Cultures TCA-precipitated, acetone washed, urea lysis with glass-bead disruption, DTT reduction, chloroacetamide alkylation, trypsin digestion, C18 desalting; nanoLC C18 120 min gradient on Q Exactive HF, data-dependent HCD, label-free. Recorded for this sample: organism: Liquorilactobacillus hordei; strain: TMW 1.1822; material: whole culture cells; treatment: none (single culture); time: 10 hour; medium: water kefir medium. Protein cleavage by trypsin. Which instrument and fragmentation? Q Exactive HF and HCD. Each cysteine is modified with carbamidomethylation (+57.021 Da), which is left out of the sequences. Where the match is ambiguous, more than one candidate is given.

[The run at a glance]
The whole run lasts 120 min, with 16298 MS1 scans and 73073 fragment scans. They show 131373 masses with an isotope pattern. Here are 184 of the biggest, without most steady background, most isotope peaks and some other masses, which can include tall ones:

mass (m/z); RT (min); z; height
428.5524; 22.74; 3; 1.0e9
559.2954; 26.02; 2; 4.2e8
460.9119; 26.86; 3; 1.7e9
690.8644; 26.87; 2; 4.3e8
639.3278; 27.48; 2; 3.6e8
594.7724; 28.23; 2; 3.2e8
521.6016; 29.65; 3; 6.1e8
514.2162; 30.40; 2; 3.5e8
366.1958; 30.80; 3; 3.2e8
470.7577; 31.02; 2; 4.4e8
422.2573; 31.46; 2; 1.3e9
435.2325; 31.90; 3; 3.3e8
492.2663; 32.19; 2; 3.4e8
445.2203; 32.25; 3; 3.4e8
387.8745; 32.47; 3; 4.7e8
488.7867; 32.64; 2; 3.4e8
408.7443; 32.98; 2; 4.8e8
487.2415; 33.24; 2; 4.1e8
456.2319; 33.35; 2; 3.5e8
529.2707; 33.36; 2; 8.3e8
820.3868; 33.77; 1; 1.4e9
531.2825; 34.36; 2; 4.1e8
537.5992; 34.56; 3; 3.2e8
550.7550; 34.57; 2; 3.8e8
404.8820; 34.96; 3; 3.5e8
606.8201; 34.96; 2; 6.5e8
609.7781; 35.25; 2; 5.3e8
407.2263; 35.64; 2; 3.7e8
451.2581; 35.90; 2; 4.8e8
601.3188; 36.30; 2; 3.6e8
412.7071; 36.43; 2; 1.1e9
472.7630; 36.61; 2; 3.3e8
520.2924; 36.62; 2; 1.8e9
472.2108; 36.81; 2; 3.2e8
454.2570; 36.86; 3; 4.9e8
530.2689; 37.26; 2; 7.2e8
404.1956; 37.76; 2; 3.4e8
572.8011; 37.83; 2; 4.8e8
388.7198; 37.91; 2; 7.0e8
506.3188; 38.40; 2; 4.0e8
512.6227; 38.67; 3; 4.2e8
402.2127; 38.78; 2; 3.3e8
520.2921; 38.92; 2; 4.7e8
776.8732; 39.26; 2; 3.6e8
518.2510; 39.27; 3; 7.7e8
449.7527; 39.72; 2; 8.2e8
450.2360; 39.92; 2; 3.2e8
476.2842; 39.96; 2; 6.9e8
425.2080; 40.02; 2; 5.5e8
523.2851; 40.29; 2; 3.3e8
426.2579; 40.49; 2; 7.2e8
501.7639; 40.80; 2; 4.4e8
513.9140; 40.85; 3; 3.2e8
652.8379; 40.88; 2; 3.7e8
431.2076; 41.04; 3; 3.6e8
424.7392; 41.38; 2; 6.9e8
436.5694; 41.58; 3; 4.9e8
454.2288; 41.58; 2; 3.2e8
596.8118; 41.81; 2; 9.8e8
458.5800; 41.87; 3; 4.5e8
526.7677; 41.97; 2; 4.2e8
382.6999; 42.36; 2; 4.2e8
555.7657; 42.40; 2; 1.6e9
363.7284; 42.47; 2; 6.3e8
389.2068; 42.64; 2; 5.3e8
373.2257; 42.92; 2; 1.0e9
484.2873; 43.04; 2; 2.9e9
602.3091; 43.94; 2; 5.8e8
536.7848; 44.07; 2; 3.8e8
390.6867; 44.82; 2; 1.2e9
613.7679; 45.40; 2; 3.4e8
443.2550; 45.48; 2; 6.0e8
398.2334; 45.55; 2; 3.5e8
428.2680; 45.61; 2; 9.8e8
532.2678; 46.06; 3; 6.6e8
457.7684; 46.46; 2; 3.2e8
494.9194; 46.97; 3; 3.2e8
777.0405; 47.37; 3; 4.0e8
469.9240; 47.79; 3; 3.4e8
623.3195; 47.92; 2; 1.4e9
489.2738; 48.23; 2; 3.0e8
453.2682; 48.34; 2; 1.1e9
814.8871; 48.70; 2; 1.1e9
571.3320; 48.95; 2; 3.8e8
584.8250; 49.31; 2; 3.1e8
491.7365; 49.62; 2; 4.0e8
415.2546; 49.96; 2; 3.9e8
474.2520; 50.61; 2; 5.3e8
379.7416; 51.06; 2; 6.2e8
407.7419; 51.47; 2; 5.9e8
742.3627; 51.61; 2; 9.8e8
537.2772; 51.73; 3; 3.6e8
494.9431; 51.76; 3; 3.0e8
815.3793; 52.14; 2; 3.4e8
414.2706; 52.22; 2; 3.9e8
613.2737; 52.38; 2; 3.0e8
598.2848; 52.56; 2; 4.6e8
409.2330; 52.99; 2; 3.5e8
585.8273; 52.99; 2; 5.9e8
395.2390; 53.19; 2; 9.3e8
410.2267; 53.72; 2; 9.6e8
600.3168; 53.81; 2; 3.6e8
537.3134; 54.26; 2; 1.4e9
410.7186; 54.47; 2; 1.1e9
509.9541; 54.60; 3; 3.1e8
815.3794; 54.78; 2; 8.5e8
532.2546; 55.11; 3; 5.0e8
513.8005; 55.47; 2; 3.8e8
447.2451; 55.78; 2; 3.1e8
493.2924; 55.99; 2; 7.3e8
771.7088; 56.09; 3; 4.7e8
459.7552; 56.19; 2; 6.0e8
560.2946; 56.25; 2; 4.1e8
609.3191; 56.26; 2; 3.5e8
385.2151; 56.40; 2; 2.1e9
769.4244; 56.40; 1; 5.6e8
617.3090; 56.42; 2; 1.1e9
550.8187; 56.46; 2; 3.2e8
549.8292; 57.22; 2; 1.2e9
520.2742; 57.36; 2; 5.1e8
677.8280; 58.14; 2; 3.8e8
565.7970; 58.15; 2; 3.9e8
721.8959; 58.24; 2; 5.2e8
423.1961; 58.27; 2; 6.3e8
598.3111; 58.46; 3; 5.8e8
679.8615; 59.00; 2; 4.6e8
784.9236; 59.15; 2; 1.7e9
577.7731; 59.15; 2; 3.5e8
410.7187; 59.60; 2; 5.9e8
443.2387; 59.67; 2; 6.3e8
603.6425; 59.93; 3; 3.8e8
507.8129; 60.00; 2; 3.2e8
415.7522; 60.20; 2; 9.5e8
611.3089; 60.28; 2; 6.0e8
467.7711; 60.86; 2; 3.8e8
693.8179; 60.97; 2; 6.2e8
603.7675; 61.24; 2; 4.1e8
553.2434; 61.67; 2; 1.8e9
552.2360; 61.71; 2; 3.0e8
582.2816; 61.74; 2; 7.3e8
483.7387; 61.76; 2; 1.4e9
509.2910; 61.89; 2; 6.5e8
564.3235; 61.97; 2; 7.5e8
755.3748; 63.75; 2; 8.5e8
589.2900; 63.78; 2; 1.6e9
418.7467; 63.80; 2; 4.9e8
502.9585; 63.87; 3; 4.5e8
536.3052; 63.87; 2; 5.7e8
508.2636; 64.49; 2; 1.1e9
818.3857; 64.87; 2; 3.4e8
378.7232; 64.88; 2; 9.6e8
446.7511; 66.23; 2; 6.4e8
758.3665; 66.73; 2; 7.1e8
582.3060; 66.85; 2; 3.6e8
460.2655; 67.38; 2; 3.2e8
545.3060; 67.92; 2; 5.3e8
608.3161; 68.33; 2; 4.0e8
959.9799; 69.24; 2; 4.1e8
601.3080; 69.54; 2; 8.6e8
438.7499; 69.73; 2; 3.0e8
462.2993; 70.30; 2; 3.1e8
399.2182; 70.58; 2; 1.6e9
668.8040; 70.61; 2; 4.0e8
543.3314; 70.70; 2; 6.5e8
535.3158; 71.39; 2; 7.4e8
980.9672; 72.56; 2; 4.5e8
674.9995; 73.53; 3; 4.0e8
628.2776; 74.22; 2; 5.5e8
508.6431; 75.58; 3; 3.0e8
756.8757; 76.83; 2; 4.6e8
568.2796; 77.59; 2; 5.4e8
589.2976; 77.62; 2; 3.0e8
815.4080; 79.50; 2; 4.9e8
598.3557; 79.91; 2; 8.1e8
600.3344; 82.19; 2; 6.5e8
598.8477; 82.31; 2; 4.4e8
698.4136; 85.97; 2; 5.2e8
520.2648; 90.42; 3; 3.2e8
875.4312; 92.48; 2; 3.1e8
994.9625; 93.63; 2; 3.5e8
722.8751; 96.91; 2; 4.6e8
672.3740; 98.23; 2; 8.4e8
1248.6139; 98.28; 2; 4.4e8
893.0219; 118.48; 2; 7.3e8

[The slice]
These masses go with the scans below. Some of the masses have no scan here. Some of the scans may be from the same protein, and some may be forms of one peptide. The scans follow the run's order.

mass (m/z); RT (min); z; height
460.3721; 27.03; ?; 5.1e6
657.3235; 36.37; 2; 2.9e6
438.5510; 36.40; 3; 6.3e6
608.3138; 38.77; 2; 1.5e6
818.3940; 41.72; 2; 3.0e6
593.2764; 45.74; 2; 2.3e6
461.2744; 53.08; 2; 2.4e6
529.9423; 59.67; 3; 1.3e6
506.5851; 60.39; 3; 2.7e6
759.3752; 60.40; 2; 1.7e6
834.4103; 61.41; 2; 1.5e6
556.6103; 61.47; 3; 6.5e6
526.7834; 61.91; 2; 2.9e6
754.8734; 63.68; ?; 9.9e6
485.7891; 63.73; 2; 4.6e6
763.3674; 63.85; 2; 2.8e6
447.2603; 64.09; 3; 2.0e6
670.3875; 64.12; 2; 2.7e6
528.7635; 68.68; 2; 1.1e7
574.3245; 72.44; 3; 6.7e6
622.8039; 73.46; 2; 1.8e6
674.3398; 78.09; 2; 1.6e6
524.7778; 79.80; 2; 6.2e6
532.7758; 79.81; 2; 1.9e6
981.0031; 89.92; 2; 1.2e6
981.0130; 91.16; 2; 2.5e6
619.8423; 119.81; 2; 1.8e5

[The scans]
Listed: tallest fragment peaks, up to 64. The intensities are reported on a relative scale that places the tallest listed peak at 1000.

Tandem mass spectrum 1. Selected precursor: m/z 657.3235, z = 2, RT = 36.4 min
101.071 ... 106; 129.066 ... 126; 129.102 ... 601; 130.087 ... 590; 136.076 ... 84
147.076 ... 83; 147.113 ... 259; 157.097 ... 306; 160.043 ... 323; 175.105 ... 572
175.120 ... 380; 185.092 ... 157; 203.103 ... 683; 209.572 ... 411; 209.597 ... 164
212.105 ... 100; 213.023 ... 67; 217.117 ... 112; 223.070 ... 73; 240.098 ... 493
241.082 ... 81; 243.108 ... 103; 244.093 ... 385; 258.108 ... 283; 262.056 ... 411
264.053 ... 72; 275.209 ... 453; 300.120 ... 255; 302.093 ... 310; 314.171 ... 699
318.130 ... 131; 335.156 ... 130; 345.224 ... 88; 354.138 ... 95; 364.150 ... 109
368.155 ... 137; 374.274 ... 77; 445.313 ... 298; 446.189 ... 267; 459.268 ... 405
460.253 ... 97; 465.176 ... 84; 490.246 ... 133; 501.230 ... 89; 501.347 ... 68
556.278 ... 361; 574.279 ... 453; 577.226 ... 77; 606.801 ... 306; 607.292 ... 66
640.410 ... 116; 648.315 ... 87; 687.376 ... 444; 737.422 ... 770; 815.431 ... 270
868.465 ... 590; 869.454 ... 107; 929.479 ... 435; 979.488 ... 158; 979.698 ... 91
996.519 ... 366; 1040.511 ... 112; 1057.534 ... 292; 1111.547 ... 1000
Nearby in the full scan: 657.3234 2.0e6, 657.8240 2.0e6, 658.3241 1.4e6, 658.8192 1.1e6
Putative peptide: TTDQMYEAVKK
P(correct): 99%
Ions assigned: 147.113 [y1 +K]; 275.209 [y2 +K]; 374.274 [y3 +V]; 445.313 [y4 +A]; 737.422 [y6 +YE]; 868.465 [y7 +M]; 996.519 [y8 +Q]; 1111.547 [y9 +D]; 556.278 [y9++]; 606.801 [y10++ +T]; 203.103 [b2 +TT]; 318.130 [b3 +D]; 446.189 [b4 +Q]; 577.226 [b5 +M]; 129.102 [y1-H2O]; 130.087 [y1-NH3]; 979.488 [y8-NH3]; 490.246 [y8-NH3++]; 185.092 [b2-H2O]; 300.120 [b3-H2O]; 648.315 [precursor-H2O++]; 244.093 [internal DQ]; 364.150 [internal YEA]; 101.071 [Imm-Q]; 136.076 [Imm-Y]
Probably mixed in: EQQNQLDNGIR (2+, m/z 657.82): 175.120 [y1]; 258.108 [b2]; 345.224 [y3]; 459.268 [y4]; 687.376 [y6]; 929.479 [y8]; 1057.534 [y9]

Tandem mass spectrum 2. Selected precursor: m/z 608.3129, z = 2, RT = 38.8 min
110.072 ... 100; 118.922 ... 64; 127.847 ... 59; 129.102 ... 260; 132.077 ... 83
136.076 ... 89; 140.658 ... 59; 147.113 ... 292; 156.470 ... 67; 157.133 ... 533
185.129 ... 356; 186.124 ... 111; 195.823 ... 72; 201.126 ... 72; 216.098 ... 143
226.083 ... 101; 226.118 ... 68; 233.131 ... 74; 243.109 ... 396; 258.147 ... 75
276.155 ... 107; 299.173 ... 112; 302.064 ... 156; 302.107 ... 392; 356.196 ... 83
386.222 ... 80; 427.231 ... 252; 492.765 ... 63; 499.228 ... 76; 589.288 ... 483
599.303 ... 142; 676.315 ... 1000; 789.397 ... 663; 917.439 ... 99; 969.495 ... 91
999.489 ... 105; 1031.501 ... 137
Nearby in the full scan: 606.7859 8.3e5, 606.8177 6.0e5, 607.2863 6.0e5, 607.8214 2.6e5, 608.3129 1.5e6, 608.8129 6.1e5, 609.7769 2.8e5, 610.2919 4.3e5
Putative peptide: ALNQISPSEEK
P(correct): 99%
Ions assigned: 147.113 [y1 +K]; 276.155 [y2 +E]; 589.288 [y5 +PSE]; 676.315 [y6 +S]; 789.397 [y7 +I]; 1031.501 [y9 +NQ]; 185.129 [b2 +AL]; 299.173 [b3 +N]; 427.231 [b4 +Q]; 129.102 [y1-H2O]; 258.147 [y2-H2O]; 157.133 [a2]; 599.303 [precursor-H2O++]; 201.126 [internal IS]; 243.109 [internal NQ]; 356.196 [internal LNQ]

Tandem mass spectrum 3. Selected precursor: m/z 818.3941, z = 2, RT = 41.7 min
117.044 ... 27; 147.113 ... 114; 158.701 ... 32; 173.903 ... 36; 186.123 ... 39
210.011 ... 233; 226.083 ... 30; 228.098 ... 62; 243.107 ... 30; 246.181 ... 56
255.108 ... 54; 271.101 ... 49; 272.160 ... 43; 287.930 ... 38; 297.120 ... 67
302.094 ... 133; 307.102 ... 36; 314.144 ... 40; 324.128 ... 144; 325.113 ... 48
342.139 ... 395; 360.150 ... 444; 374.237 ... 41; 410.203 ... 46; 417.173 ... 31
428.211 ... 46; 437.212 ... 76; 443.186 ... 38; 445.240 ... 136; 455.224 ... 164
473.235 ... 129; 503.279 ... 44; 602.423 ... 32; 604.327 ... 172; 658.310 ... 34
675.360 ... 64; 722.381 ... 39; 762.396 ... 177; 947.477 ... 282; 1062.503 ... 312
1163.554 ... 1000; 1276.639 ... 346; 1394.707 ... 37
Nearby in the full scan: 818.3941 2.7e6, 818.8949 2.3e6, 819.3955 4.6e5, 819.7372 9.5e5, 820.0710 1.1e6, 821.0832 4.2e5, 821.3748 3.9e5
Putative peptide: GGSSAITDGQSATEQVK
P(correct): 99%
Ions assigned: 147.113 [y1 +K]; 246.181 [y2 +V]; 374.237 [y3 +Q]; 503.279 [y4 +E]; 604.327 [y5 +T]; 675.360 [y6 +A]; 762.396 [y7 +S]; 947.477 [y9 +GQ]; 1062.503 [y10 +D]; 1163.554 [y11 +T]; 1276.639 [y12 +I]; 360.150 [b5]; 473.235 [b6 +I]; 271.101 [b4-H2O]; 342.139 [b5-H2O]; 455.224 [b6-H2O]; 445.240 [a6]; 272.160 [internal SAI]

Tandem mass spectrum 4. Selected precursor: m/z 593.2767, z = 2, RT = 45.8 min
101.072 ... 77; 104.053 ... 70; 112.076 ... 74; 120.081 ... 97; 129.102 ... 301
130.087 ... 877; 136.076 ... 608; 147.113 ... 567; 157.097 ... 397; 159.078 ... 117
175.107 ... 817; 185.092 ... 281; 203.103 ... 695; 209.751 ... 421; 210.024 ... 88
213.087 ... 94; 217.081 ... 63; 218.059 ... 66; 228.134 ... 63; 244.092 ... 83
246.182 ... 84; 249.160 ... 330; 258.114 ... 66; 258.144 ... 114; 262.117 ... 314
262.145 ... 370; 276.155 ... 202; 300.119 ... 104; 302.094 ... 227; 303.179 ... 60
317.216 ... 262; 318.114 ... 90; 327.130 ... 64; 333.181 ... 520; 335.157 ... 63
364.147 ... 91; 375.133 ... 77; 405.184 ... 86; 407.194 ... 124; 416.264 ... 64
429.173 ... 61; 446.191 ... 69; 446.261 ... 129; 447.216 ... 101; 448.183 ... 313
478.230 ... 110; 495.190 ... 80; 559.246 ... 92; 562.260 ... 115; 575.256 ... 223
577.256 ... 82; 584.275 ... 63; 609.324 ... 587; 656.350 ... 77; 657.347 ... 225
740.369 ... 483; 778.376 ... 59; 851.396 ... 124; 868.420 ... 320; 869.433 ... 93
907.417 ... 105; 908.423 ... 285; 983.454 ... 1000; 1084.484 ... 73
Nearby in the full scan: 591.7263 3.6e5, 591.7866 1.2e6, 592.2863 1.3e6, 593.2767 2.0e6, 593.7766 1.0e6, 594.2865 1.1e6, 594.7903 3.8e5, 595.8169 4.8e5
Relative to scan 1, this peptide measures about 128.09 Da lighter. Shared peaks include that scan's b2, b4 and y1. Shifted by that mass: scan 1's y3 to 246.182 (y2 here), y4 to 317.216 (y3 here), y6 to 609.324 (y5 here), y7 to 740.369 (y6 here), y8 to 868.420 (y7 here).
Putative peptide: TTDQMYEAVK
P(correct): 99%
Ions assigned: 147.113 [y1 +K]; 246.182 [y2 +V]; 317.216 [y3 +A]; 446.261 [y4 +E]; 609.324 [y5 +Y]; 740.369 [y6 +M]; 868.420 [y7 +Q]; 983.454 [y8 +D]; 1084.484 [y9 +T]; 203.103 [b2 +TT]; 446.191 [b4 +DQ]; 129.102 [y1-H2O]; 130.087 [y1-NH3]; 851.396 [y7-NH3]; 185.092 [b2-H2O]; 300.119 [b3-H2O]; 175.107 [a2]; 584.275 [precursor-H2O++]; 217.081 [internal TD]; 244.092 [internal DQ]; 364.147 [internal YEA]; 375.133 [internal DQM]; 495.190 [internal MYEA]; 101.072 [Imm-Q]; 104.053 [Imm-M]; 136.076 [Imm-Y]

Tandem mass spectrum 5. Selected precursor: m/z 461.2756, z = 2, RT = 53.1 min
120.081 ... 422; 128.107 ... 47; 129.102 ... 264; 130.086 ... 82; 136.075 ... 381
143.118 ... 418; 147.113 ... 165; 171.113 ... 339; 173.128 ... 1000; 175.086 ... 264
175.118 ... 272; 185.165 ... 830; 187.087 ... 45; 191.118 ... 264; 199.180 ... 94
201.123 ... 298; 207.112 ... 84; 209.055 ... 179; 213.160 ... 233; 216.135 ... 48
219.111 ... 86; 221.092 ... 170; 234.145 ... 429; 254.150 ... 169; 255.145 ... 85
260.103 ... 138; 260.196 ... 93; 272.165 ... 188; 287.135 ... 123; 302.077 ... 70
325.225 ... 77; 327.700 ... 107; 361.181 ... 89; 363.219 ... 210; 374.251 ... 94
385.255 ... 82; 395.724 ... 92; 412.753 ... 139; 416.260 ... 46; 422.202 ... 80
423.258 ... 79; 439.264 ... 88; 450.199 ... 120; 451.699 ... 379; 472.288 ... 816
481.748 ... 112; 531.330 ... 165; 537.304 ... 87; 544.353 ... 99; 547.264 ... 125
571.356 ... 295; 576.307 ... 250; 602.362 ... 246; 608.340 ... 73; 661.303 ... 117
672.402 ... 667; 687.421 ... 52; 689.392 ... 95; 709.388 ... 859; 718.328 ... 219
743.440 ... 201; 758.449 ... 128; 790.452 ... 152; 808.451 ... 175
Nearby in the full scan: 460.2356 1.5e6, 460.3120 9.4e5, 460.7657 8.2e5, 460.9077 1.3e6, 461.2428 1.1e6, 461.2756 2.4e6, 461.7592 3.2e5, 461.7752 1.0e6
Putative peptide: IVTANYLK
P(correct): 99%
Ions assigned: 147.113 [y1 +K]; 260.196 [y2 +L]; 423.258 [y3 +Y]; 537.304 [y4 +N]; 608.340 [y5 +A]; 709.388 [y6 +T]; 808.451 [y7 +V]; 213.160 [b2 +IV]; 129.102 [y1-H2O]; 130.086 [y1-NH3]; 790.452 [y7-H2O]; 395.724 [y7-H2O++]; 185.165 [a2]; 287.135 [internal TAN]; 450.199 [internal TANY]; 136.075 [Imm-Y]

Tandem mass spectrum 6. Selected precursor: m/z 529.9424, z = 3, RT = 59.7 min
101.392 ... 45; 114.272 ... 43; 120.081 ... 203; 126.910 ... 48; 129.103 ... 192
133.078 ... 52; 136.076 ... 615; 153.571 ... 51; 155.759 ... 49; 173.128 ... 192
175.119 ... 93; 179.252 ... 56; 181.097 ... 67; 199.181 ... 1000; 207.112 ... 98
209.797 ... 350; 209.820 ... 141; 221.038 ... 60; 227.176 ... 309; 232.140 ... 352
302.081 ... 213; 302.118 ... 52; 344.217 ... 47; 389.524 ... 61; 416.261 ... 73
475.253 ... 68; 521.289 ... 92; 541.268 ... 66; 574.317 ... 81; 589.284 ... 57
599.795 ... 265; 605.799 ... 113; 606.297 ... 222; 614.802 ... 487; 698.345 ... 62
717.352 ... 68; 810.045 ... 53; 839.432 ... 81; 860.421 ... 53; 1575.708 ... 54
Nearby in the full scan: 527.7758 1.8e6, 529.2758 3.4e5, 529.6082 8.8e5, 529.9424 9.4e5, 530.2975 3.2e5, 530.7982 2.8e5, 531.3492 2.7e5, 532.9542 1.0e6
Putative peptide: no confident match

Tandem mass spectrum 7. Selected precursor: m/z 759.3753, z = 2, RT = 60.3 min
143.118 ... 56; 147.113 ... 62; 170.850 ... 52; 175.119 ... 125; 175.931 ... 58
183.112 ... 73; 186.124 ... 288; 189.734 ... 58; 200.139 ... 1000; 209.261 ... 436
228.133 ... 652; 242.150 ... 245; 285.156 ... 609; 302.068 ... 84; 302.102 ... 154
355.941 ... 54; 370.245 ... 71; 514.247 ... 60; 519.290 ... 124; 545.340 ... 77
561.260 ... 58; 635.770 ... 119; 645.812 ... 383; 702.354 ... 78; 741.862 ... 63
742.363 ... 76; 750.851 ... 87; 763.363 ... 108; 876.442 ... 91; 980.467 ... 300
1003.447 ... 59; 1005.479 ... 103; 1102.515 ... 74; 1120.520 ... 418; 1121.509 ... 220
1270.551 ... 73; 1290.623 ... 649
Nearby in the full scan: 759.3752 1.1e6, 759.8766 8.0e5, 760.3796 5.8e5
Putative peptide: NIGIDELEDSKER
P(correct): 99%
Ions assigned: 175.119 [y1 +R]; 519.290 [y4 +SKE]; 763.363 [y6 +ED]; 876.442 [y7 +L]; 1005.479 [y8 +E]; 1120.520 [y9 +D]; 1290.623 [y11 +GI]; 645.812 [y11++]; 702.354 [y12++ +I]; 228.133 [b2 +NI]; 285.156 [b3 +G]; 1102.515 [y9-H2O]; 200.139 [a2]; 750.851 [precursor-NH3++]

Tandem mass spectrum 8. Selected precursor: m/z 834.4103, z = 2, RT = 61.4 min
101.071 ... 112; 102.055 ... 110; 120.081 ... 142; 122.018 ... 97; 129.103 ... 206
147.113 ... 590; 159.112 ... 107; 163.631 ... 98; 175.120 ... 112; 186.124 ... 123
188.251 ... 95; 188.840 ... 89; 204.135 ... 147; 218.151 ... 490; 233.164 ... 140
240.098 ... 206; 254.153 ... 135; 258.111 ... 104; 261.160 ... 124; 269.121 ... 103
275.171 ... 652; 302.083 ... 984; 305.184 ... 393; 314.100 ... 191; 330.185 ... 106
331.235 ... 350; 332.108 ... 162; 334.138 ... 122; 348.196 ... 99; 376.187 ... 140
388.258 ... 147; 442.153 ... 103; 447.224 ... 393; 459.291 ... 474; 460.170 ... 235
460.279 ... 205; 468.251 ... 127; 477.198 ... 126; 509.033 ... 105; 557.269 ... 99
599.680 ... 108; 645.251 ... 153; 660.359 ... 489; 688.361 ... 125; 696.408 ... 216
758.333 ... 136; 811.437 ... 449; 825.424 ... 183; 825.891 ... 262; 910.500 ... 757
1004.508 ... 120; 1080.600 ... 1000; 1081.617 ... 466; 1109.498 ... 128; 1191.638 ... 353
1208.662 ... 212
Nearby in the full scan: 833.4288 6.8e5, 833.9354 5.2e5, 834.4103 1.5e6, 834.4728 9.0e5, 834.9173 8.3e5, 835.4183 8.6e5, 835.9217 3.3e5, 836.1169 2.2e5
Putative peptide: DSEQQGIVDHVELAK
P(correct): 90%
Ions assigned: 147.113 [y1 +K]; 218.151 [y2 +A]; 331.235 [y3 +L]; 460.279 [y4 +E]; 696.408 [y6 +HV]; 811.437 [y7 +D]; 910.500 [y8 +V]; 1080.600 [y10 +GI]; 1208.662 [y11 +Q]; 332.108 [b3 +DSE]; 460.170 [b4 +Q]; 645.251 [b6 +QG]; 758.333 [b7 +I]; 1109.498 [b10 +VDH]; 129.103 [y1-H2O]; 1191.638 [y11-NH3]; 660.359 [y12-NH3++]; 314.100 [b3-H2O]; 442.153 [b4-H2O]; 240.098 [internal EQ-H2O]; 258.111 [internal EQ]; 101.071 [Imm-Q]; 102.055 [Imm-E]

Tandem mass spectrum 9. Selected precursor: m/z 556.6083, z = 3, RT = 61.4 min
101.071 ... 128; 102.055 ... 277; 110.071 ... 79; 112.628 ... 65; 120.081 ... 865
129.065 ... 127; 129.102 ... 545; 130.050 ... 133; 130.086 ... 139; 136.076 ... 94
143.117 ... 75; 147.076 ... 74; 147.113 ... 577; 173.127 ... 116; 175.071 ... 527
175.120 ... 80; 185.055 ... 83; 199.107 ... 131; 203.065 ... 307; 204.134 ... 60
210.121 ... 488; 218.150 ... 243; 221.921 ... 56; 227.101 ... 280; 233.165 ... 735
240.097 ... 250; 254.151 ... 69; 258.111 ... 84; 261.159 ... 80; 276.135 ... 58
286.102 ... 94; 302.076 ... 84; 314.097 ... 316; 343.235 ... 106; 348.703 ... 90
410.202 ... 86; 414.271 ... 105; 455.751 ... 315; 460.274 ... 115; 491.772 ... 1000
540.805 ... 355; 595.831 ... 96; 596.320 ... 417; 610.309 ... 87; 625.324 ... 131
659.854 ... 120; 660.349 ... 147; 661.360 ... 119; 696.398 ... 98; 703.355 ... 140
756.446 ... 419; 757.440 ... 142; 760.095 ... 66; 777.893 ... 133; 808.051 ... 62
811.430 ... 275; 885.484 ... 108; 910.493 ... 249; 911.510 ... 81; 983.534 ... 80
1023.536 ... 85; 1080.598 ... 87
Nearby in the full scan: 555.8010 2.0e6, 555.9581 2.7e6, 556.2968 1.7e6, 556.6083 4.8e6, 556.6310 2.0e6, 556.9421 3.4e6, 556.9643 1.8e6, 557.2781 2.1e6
Same neutral mass as scan 8, at another charge and at about the same time. The peaks in common include scan 8's y1, y2, y4, y6, y7, y8 and y10.
Putative peptide: DSEQQGIVDHVELAK
P(correct): 90%
Ions assigned: 147.113 [y1 +K]; 218.150 [y2 +A]; 460.274 [y4 +EL]; 696.398 [y6 +HV]; 348.703 [y6++]; 811.430 [y7 +D]; 910.493 [y8 +V]; 455.751 [y8++]; 1080.598 [y10 +GI]; 540.805 [y10++]; 203.065 [b2 +DS]; 129.102 [y1-H2O]; 130.086 [y1-NH3]; 595.831 [y11-H2O++]; 596.320 [y11-NH3++]; 659.854 [y12-H2O++]; 660.349 [y12-NH3++]; 185.055 [b2-H2O]; 314.097 [b3-H2O]; 175.071 [a2]; 101.071 [Imm-Q]; 102.055 [Imm-E]; 110.071 [Imm-H]

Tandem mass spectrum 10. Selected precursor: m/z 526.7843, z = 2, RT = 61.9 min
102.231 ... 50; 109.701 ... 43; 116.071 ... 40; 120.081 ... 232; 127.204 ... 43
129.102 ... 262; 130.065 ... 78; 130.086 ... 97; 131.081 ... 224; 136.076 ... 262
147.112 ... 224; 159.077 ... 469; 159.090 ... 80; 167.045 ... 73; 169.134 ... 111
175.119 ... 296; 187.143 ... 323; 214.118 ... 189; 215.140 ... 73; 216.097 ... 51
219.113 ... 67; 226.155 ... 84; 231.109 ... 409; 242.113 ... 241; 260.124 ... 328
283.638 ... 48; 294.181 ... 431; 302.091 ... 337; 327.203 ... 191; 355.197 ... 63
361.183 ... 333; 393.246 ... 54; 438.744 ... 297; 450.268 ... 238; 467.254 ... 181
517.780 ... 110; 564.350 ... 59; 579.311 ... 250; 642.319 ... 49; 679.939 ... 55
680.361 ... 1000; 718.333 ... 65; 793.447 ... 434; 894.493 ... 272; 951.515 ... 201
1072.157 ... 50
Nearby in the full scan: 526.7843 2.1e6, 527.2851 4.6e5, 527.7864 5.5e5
Putative peptide: TGTLTEGVFK
P(correct): 99%
Ions assigned: 147.112 [y1 +K]; 294.181 [y2 +F]; 393.246 [y3 +V]; 450.268 [y4 +G]; 579.311 [y5 +E]; 680.361 [y6 +T]; 793.447 [y7 +L]; 894.493 [y8 +T]; 951.515 [y9 +G]; 159.077 [b2 +TG]; 260.124 [b3 +T]; 129.102 [y1-H2O]; 130.086 [y1-NH3]; 438.744 [y8-H2O++]; 467.254 [y9-H2O++]; 242.113 [b3-H2O]; 355.197 [b4-H2O]; 642.319 [b7-H2O]; 131.081 [a2]; 517.780 [precursor-H2O++]; 187.143 [internal TL-CO]; 215.140 [internal TL]; 120.081 [Imm-F]

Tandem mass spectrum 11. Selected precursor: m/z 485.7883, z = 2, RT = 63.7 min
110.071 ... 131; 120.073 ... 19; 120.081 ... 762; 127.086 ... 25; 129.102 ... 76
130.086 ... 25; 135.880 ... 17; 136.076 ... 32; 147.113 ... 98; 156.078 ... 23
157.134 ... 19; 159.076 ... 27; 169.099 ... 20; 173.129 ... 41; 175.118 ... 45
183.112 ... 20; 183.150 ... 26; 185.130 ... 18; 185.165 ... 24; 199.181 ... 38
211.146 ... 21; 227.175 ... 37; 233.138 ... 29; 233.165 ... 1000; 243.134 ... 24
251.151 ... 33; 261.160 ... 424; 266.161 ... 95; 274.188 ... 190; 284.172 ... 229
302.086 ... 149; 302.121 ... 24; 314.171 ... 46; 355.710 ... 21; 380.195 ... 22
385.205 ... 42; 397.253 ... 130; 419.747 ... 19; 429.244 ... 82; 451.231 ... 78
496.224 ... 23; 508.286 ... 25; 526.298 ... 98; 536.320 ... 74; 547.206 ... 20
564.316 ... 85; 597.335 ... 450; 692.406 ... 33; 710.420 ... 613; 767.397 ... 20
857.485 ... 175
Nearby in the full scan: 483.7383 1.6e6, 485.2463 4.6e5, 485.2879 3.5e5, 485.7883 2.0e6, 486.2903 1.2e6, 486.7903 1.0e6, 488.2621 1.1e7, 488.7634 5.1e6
Putative peptide: LFIAELHK
P(correct): 99%
Ions assigned: 147.113 [y1 +K]; 284.172 [y2 +H]; 397.253 [y3 +L]; 526.298 [y4 +E]; 597.335 [y5 +A]; 710.420 [y6 +I]; 355.710 [y6++]; 857.485 [y7 +F]; 429.244 [y7++]; 261.160 [b2 +LF]; 129.102 [y1-H2O]; 130.086 [y1-NH3]; 266.161 [y2-H2O]; 508.286 [y4-H2O]; 692.406 [y6-H2O]; 233.165 [a2]; 157.134 [internal IA-CO]; 185.130 [internal IA]; 243.134 [internal EL]; 251.151 [internal LH]; 314.171 [internal IAE]; 380.195 [internal ELH]; 451.231 [internal AELH]; 110.071 [Imm-H]; 120.081 [Imm-F]

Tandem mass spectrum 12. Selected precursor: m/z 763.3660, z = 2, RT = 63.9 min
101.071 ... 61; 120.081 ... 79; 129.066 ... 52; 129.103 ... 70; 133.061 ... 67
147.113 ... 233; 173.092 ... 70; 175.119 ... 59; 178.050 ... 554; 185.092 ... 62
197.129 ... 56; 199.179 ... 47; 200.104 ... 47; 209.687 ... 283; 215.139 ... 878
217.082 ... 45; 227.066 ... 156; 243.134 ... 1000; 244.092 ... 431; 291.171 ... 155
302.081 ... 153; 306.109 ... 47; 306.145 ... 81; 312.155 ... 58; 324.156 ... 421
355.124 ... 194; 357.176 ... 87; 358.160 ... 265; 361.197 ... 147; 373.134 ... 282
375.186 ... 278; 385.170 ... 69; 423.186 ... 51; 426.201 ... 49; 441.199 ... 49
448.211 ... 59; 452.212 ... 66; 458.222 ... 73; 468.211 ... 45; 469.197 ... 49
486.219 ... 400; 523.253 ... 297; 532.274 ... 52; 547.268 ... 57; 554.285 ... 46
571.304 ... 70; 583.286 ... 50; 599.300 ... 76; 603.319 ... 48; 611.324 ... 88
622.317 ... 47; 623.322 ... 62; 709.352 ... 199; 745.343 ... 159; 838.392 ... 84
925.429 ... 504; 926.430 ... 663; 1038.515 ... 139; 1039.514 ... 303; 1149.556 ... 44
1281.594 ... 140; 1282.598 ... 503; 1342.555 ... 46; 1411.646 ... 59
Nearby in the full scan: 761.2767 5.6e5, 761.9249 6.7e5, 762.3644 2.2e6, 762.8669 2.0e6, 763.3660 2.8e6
Putative peptide: unidentified

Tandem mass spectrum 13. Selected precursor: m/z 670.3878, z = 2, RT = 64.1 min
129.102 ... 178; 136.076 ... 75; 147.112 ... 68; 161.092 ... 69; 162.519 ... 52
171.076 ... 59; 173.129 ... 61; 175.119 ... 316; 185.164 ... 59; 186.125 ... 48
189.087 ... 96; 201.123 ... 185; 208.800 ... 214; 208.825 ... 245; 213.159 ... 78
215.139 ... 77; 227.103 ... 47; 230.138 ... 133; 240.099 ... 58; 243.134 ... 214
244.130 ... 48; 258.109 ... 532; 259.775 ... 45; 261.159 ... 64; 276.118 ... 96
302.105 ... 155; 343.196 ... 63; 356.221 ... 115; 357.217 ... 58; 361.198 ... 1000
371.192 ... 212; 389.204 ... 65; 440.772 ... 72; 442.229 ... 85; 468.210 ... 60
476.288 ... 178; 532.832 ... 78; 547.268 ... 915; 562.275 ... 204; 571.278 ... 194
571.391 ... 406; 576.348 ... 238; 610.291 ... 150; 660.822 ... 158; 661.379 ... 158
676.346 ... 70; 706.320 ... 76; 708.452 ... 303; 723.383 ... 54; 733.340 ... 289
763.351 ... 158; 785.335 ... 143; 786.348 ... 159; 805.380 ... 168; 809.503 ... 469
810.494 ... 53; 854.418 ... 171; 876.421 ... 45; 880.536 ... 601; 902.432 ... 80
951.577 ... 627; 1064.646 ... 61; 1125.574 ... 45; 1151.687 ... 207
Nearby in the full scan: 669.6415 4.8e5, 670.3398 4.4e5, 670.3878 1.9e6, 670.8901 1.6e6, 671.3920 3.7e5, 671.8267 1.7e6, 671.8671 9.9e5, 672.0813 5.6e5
Putative peptide: STSLAATHGLLIR
P(correct): 99%
Ions assigned: 175.119 [y1 +R]; 571.391 [y5]; 708.452 [y6 +H]; 809.503 [y7 +T]; 880.536 [y8 +A]; 440.772 [y8++]; 951.577 [y9 +A]; 476.288 [y9++]; 532.832 [y10++ +L]; 1151.687 [y11 +S]; 576.348 [y11++]; 189.087 [b2 +ST]; 276.118 [b3 +S]; 389.204 [b4 +L]; 171.076 [b2-H2O]; 258.109 [b3-H2O]; 371.192 [b4-H2O]; 442.229 [b5-H2O]; 161.092 [a2]; 661.379 [precursor-H2O++]; 173.129 [internal SL-CO]; 201.123 [internal SL]; 244.130 [internal AAT]; 343.196 [internal SLAA]

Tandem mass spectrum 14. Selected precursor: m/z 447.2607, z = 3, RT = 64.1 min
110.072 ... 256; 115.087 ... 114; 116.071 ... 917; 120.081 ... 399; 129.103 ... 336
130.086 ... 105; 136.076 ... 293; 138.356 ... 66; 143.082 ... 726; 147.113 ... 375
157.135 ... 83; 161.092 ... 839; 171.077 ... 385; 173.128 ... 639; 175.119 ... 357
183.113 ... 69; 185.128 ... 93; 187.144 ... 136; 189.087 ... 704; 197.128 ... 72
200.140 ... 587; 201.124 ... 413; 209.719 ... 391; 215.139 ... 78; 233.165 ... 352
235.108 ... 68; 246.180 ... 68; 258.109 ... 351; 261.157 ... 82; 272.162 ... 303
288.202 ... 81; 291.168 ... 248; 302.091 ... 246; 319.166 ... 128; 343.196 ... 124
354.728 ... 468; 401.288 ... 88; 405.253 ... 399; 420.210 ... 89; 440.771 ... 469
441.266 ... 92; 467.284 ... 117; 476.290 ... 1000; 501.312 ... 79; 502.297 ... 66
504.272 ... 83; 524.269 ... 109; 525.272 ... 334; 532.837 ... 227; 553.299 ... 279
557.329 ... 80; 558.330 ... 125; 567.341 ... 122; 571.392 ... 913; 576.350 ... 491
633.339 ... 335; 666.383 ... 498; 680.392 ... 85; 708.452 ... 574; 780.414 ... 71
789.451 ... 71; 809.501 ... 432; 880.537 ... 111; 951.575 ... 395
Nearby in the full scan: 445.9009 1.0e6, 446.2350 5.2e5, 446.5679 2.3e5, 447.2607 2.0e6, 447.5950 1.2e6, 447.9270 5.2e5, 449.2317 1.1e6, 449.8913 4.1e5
The same neutral mass as scan 13, at another charge and at about the same time. Shared peaks include that scan's y6, y7, y8, y8++, y9, y9++, y10++ and y11++.
Putative peptide: STSLAATHGLLIR
P(correct): 99%
Ions assigned: 175.119 [y1 +R]; 288.202 [y2 +I]; 401.288 [y3 +L]; 571.392 [y5 +GL]; 708.452 [y6 +H]; 354.728 [y6++]; 809.501 [y7 +T]; 405.253 [y7++]; 880.537 [y8 +A]; 440.771 [y8++]; 951.575 [y9 +A]; 476.290 [y9++]; 532.837 [y10++ +L]; 576.350 [y11++ +S]; 189.087 [b2 +ST]; 467.284 [y9-H2O++]; 567.341 [y11-H2O++]; 171.077 [b2-H2O]; 258.109 [b3-H2O]; 161.092 [a2]; 115.087 [internal AA-CO]; 143.082 [internal AA]; 157.135 [internal LA-CO]; 173.128 [internal SL-CO]; 183.113 [internal SL-H2O]; 185.128 [internal LA]; 201.124 [internal SL]; 272.162 [internal SLA]; 343.196 [internal SLAA]; 110.072 [Imm-H]

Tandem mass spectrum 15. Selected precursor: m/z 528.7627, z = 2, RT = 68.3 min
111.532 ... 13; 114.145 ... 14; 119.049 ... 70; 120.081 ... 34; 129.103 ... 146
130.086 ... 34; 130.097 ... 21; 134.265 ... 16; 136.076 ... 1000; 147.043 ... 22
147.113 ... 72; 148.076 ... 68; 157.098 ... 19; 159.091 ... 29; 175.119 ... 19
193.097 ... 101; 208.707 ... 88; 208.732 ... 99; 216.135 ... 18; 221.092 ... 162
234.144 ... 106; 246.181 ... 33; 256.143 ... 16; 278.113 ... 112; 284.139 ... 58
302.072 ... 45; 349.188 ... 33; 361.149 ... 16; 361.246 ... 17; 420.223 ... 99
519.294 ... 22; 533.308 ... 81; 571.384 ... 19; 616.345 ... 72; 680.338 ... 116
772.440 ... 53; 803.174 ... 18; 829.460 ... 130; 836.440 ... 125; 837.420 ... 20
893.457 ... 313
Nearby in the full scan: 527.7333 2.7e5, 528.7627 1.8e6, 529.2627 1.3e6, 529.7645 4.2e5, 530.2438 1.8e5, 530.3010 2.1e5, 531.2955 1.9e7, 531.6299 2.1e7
Putative peptide: YGRNYQQK
P(correct): 40%
Ions assigned: 147.113 [y1 +K]; 680.338 [y5]; 836.440 [y6 +R]; 893.457 [y7 +G]; 221.092 [b2 +YG]; 129.103 [y1-H2O]; 130.086 [y1-NH3]; 193.097 [a2]; 278.113 [internal NY]; 136.076 [Imm-Y]

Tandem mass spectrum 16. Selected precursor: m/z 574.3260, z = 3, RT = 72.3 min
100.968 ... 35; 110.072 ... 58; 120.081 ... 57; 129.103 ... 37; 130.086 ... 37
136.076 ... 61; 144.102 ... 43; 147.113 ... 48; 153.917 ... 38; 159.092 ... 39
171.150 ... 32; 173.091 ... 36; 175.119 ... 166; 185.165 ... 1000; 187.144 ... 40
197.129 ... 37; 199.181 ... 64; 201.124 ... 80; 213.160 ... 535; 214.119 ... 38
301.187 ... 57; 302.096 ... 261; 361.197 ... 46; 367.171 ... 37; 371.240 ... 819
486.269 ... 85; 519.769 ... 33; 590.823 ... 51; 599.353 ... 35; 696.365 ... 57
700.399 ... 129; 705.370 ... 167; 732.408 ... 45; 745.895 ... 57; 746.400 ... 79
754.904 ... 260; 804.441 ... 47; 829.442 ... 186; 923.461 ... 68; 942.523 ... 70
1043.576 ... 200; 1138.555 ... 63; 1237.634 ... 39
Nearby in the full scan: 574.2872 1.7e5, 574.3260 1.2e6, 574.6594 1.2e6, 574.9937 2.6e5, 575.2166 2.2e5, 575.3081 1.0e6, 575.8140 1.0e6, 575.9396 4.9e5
Putative peptide: IVVTAGHTIETIDPVR
P(correct): 99%
Ions assigned: 175.119 [y1 +R]; 371.240 [y3 +PV]; 486.269 [y4 +D]; 599.353 [y5 +I]; 700.399 [y6 +T]; 829.442 [y7 +E]; 942.523 [y8 +I]; 1043.576 [y9 +T]; 590.823 [y10++ +H]; 705.370 [y13++ +TAG]; 754.904 [y14++ +V]; 804.441 [y15++ +V]; 213.160 [b2 +IV]; 696.365 [y13-H2O++]; 745.895 [y14-H2O++]; 746.400 [y14-NH3++]; 185.165 [a2]; 173.091 [internal TA]; 197.129 [internal PV]; 201.124 [internal VT]; 367.171 [internal TAGH]; 110.072 [Imm-H]

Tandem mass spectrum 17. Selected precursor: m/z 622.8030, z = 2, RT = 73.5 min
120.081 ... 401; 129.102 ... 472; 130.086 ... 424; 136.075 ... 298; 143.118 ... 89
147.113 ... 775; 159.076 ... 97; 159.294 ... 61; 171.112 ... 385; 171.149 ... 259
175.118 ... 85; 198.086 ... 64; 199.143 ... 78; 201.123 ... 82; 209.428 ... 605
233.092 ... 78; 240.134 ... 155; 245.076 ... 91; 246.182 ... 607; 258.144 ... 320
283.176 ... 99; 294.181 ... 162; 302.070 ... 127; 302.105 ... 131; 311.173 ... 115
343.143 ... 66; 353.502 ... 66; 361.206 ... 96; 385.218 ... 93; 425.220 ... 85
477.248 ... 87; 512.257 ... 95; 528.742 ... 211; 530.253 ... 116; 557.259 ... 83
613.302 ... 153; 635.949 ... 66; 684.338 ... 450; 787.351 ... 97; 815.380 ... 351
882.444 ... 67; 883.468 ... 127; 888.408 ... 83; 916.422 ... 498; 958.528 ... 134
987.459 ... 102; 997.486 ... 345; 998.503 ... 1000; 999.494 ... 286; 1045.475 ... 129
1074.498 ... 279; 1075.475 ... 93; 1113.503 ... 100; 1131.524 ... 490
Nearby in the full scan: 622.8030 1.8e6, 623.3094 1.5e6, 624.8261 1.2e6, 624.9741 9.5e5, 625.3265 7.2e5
Putative peptide: IGSATMATSMFK
P(correct): 99%
Ions assigned: 147.113 [y1 +K]; 294.181 [y2 +F]; 425.220 [y3 +M]; 512.257 [y4 +S]; 613.302 [y5 +T]; 684.338 [y6 +A]; 815.380 [y7 +M]; 916.422 [y8 +T]; 987.459 [y9 +A]; 1074.498 [y10 +S]; 1131.524 [y11 +G]; 171.112 [b2 +IG]; 258.144 [b3 +S]; 129.102 [y1-H2O]; 130.086 [y1-NH3]; 528.742 [y10-H2O++]; 1113.503 [y11-H2O]; 557.259 [y11-H2O++]; 240.134 [b3-H2O]; 311.173 [b4-H2O]; 143.118 [a2]; 159.076 [internal SA]; 120.081 [Imm-F]

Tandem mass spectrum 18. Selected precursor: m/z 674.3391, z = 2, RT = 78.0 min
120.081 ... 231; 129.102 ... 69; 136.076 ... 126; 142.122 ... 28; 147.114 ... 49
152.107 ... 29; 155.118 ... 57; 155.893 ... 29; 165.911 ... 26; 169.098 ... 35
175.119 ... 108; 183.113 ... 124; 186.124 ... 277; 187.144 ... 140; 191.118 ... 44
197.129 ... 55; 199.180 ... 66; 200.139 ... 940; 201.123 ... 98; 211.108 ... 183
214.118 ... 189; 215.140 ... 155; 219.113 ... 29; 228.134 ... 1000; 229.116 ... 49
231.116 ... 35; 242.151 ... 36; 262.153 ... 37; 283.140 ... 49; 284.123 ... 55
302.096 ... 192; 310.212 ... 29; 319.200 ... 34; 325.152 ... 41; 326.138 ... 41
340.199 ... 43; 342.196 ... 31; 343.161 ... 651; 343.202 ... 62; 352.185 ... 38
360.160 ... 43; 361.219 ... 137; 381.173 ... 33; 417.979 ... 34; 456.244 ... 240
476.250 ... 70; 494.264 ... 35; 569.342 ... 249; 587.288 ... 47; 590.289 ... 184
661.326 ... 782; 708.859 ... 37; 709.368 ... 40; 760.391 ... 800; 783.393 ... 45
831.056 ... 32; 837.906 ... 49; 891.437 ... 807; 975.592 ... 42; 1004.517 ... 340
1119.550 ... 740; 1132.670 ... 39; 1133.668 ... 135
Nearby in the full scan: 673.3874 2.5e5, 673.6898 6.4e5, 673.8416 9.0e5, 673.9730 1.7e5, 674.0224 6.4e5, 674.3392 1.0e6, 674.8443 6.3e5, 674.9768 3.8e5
Putative peptide: NLDLMVANDVSR at M+1
P(correct): 99%
Ions assigned: 175.119 [y1 +R]; 262.153 [y2 +S]; 361.219 [y3 +V]; 476.250 [y4 +D]; 590.289 [y5 +N]; 661.326 [y6 +A]; 760.391 [y7 +V]; 891.437 [y8 +M]; 1004.517 [y9 +L]; 1119.550 [y10 +D]; 228.134 [b2 +NL]; 343.161 [b3 +D]; 456.244 [b4 +L]; 587.288 [b5 +M]; 211.108 [b2-NH3]; 325.152 [b3-H2O]; 326.138 [b3-NH3]; 200.139 [a2]; 201.123 [internal LD-CO]; 229.116 [internal LD]; 231.116 [internal MV]; 360.160 [internal DLM]

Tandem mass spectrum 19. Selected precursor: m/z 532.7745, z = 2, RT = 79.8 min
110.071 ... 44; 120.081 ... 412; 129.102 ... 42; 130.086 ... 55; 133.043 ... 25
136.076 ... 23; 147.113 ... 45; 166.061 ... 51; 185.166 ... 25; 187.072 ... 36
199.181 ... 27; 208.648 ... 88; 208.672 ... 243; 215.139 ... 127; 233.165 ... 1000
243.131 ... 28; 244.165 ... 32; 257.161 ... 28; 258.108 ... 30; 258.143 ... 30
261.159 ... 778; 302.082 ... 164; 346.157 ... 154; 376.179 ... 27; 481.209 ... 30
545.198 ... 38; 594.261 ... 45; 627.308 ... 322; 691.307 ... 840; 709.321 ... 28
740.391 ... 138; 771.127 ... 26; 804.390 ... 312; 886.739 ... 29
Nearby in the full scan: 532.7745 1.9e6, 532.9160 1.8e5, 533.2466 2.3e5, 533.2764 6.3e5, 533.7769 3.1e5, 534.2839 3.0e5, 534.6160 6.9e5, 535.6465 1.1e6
Putative peptide: FIIPAM(ox)NDK
P(correct): 99%
Ions assigned: 147.113 [y1 +K]; 376.179 [y3 +ND]; 594.261 [y5 +AM(ox)]; 691.307 [y6 +P]; 346.157 [y6++]; 804.390 [y7 +I]; 261.159 [b2 +FI]; 129.102 [y1-H2O]; 130.086 [y1-NH3]; 627.308 [y6-CH4SO]; 740.391 [y7-CH4SO]; 233.165 [a2]; 545.198 [internal PAM(ox)ND]; 120.081 [Imm-F]

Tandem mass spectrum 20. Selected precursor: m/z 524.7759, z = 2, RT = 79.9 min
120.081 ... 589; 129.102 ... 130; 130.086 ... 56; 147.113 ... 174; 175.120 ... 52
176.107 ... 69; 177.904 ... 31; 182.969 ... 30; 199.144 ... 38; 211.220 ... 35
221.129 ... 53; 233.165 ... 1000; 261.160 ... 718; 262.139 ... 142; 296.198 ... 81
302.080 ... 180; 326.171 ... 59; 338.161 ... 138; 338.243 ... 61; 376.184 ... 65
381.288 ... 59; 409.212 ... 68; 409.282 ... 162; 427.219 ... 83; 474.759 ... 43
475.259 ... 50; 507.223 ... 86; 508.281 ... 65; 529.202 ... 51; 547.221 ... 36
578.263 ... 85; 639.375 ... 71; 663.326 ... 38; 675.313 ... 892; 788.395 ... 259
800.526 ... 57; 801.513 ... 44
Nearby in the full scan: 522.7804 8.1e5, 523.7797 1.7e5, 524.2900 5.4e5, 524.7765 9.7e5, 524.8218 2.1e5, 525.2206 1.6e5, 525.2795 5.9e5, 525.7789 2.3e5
Against scan 19, this peptide measures about 16.00 Da lighter. Shared peaks include that scan's b2, y1 and y3. Moved by the same mass, divided by the ion's charge: scan 19's y5 to 578.263, y6 to 675.313, y6++ to 338.161, y7 to 788.395.
Putative peptide: FIIPAMNDK
P(correct): 99%
Ions assigned: 147.113 [y1 +K]; 262.139 [y2 +D]; 376.184 [y3 +N]; 507.223 [y4 +M]; 578.263 [y5 +A]; 675.313 [y6 +P]; 338.161 [y6++]; 788.395 [y7 +I]; 261.160 [b2 +FI]; 129.102 [y1-H2O]; 130.086 [y1-NH3]; 233.165 [a2]; 120.081 [Imm-F]

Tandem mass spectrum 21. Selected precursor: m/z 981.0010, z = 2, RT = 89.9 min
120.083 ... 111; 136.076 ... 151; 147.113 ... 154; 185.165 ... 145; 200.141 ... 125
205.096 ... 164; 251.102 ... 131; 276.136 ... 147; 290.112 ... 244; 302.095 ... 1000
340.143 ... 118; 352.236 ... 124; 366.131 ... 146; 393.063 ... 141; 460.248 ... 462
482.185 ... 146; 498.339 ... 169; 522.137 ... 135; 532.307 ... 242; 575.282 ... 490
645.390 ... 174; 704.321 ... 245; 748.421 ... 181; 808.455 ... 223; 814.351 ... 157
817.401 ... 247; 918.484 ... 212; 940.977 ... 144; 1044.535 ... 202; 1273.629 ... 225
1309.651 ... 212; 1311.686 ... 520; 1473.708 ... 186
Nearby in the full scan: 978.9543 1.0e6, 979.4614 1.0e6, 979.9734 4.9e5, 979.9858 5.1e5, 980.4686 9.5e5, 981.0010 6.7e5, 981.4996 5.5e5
Putative peptide: LVGFAAETQNLLEN(deam)GQQK
P(correct): 90%
Ions assigned: 147.113 [y1 +K]; 460.248 [y4 +GQQ]; 575.282 [y5 +N(deam)]; 704.321 [y6 +E]; 817.401 [y7 +L]; 1044.535 [y9 +NL]; 1273.629 [y11 +TQ]; 1473.708 [y13 +AE]; 185.165 [a2]; 276.136 [internal GFA]; 302.095 [internal EN(deam)G]; 120.083 [Imm-F]

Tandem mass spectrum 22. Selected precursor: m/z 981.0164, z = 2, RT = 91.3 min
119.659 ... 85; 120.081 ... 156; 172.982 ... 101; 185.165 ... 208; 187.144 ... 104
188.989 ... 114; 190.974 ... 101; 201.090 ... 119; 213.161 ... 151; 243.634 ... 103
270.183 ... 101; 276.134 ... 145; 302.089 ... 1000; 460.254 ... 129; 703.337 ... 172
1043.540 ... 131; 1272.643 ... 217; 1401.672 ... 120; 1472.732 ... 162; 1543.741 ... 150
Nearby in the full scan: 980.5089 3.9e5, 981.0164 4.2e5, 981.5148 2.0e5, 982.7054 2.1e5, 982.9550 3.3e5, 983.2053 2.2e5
Putative peptide: LVGFAAETQNLLENGQQK at M+1
P(correct): 99%
Ions assigned: 460.254 [y4]; 703.337 [y6 +EN]; 1043.540 [y9 +NLL]; 1272.643 [y11 +TQ]; 1401.672 [y12 +E]; 1472.732 [y13 +A]; 1543.741 [y14 +A]; 213.161 [b2 +LV]; 270.183 [b3 +G]; 185.165 [a2]; 276.134 [internal GFA]; 120.081 [Imm-F]

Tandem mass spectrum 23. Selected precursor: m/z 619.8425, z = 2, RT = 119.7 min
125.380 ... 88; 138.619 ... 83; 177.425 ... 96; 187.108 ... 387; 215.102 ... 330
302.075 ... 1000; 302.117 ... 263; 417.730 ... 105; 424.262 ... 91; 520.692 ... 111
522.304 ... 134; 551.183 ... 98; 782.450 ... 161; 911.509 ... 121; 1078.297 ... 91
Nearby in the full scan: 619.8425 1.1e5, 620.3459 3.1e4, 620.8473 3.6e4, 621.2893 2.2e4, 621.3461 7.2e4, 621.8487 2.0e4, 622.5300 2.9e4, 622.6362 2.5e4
Putative peptide: DVLEFLYLAR
P(correct): 90%
Ions assigned: 522.304 [y4]; 782.450 [y6 +FL]; 911.509 [y7 +E]; 215.102 [b2 +DV]; 187.108 [a2]

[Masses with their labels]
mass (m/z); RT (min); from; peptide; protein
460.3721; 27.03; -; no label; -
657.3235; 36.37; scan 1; TTDQMYEAVKK; coaBC
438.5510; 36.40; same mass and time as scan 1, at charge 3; TTDQMYEAVKK; coaBC
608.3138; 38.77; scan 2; ALNQISPSEEK; PTS system mannitol-specific EIICB component (A0A3Q8CY92)
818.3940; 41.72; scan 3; GGSSAITDGQSATEQVK; PTS system mannitol-specific EIICB component (A0A3Q8CY92)
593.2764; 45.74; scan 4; TTDQMYEAVK; coaBC
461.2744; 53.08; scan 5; IVTANYLK; P-type Cu(+) transporter (A0A3Q8CMV7)
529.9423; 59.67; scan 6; no label; -
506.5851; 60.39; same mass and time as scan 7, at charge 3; NIGIDELEDSKER; PTS system mannitol-specific EIICB component (A0A3Q8CY92)
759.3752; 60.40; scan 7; NIGIDELEDSKER; PTS system mannitol-specific EIICB component (A0A3Q8CY92)
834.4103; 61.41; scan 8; DSEQQGIVDHVELAK; coaBC
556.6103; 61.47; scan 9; DSEQQGIVDHVELAK; coaBC
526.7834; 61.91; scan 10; TGTLTEGVFK; P-type Cu(+) transporter (A0A3Q8CMV7)
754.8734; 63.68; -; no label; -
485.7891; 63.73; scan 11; LFIAELHK; P-type Cu(+) transporter (A0A3Q8CMV7)
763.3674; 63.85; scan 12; no label; -
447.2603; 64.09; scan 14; STSLAATHGLLIR; P-type Cu(+) transporter (A0A3Q8CMV7)
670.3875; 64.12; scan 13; STSLAATHGLLIR; P-type Cu(+) transporter (A0A3Q8CMV7)
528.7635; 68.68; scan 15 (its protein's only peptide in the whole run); YGRNYQQK (only a guess); CBP3, if the peptide is right (rests on one peptide)
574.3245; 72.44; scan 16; IVVTAGHTIETIDPVR; coaBC
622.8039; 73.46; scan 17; IGSATMATSMFK; PTS system mannitol-specific EIICB component (A0A3Q8CY92)
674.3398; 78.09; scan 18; NLDLMVANDVSR at M+1; coaBC
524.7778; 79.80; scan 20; FIIPAMNDK; coaBC
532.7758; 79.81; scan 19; FIIPAM(ox)NDK; coaBC
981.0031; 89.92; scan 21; LVGFAAETQNLLEN(deam)GQQK; coaBC
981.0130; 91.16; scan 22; LVGFAAETQNLLENGQQK at M+1; coaBC
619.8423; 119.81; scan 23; DVLEFLYLAR; P-type Cu(+) transporter (A0A3Q8CMV7)

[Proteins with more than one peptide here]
- Scans 1, 4, 8, 9, 16, 18, 19, 20, 21 and 22: 7 peptides of Coenzyme A biosynthesis bifunctional protein CoaBC (coaBC, A0A3Q8CDN5, Liquorilactobacillus hordei). These scans cover residues 62-76, 115-123, 187-202, 249-259, 316-333 and 338-349 of its 392 residues.
- Scans 2, 3, 7 and 17: 4 peptides of PTS system mannitol-specific EIICB component (BSQ49_11305, A0A3Q8CY92, Liquorilactobacillus hordei). These scans cover residues 367-383, 479-489, 523-534 and 548-560 of its 601 residues.
- Scans 5, 10, 11, 13, 14 and 23: 5 peptides of P-type Cu(+) transporter (BSQ49_02140, A0A3Q8CMV7, Liquorilactobacillus hordei). These scans cover residues 346-358, 377-386, 457-464, 510-517 and 612-621 of its 683 residues.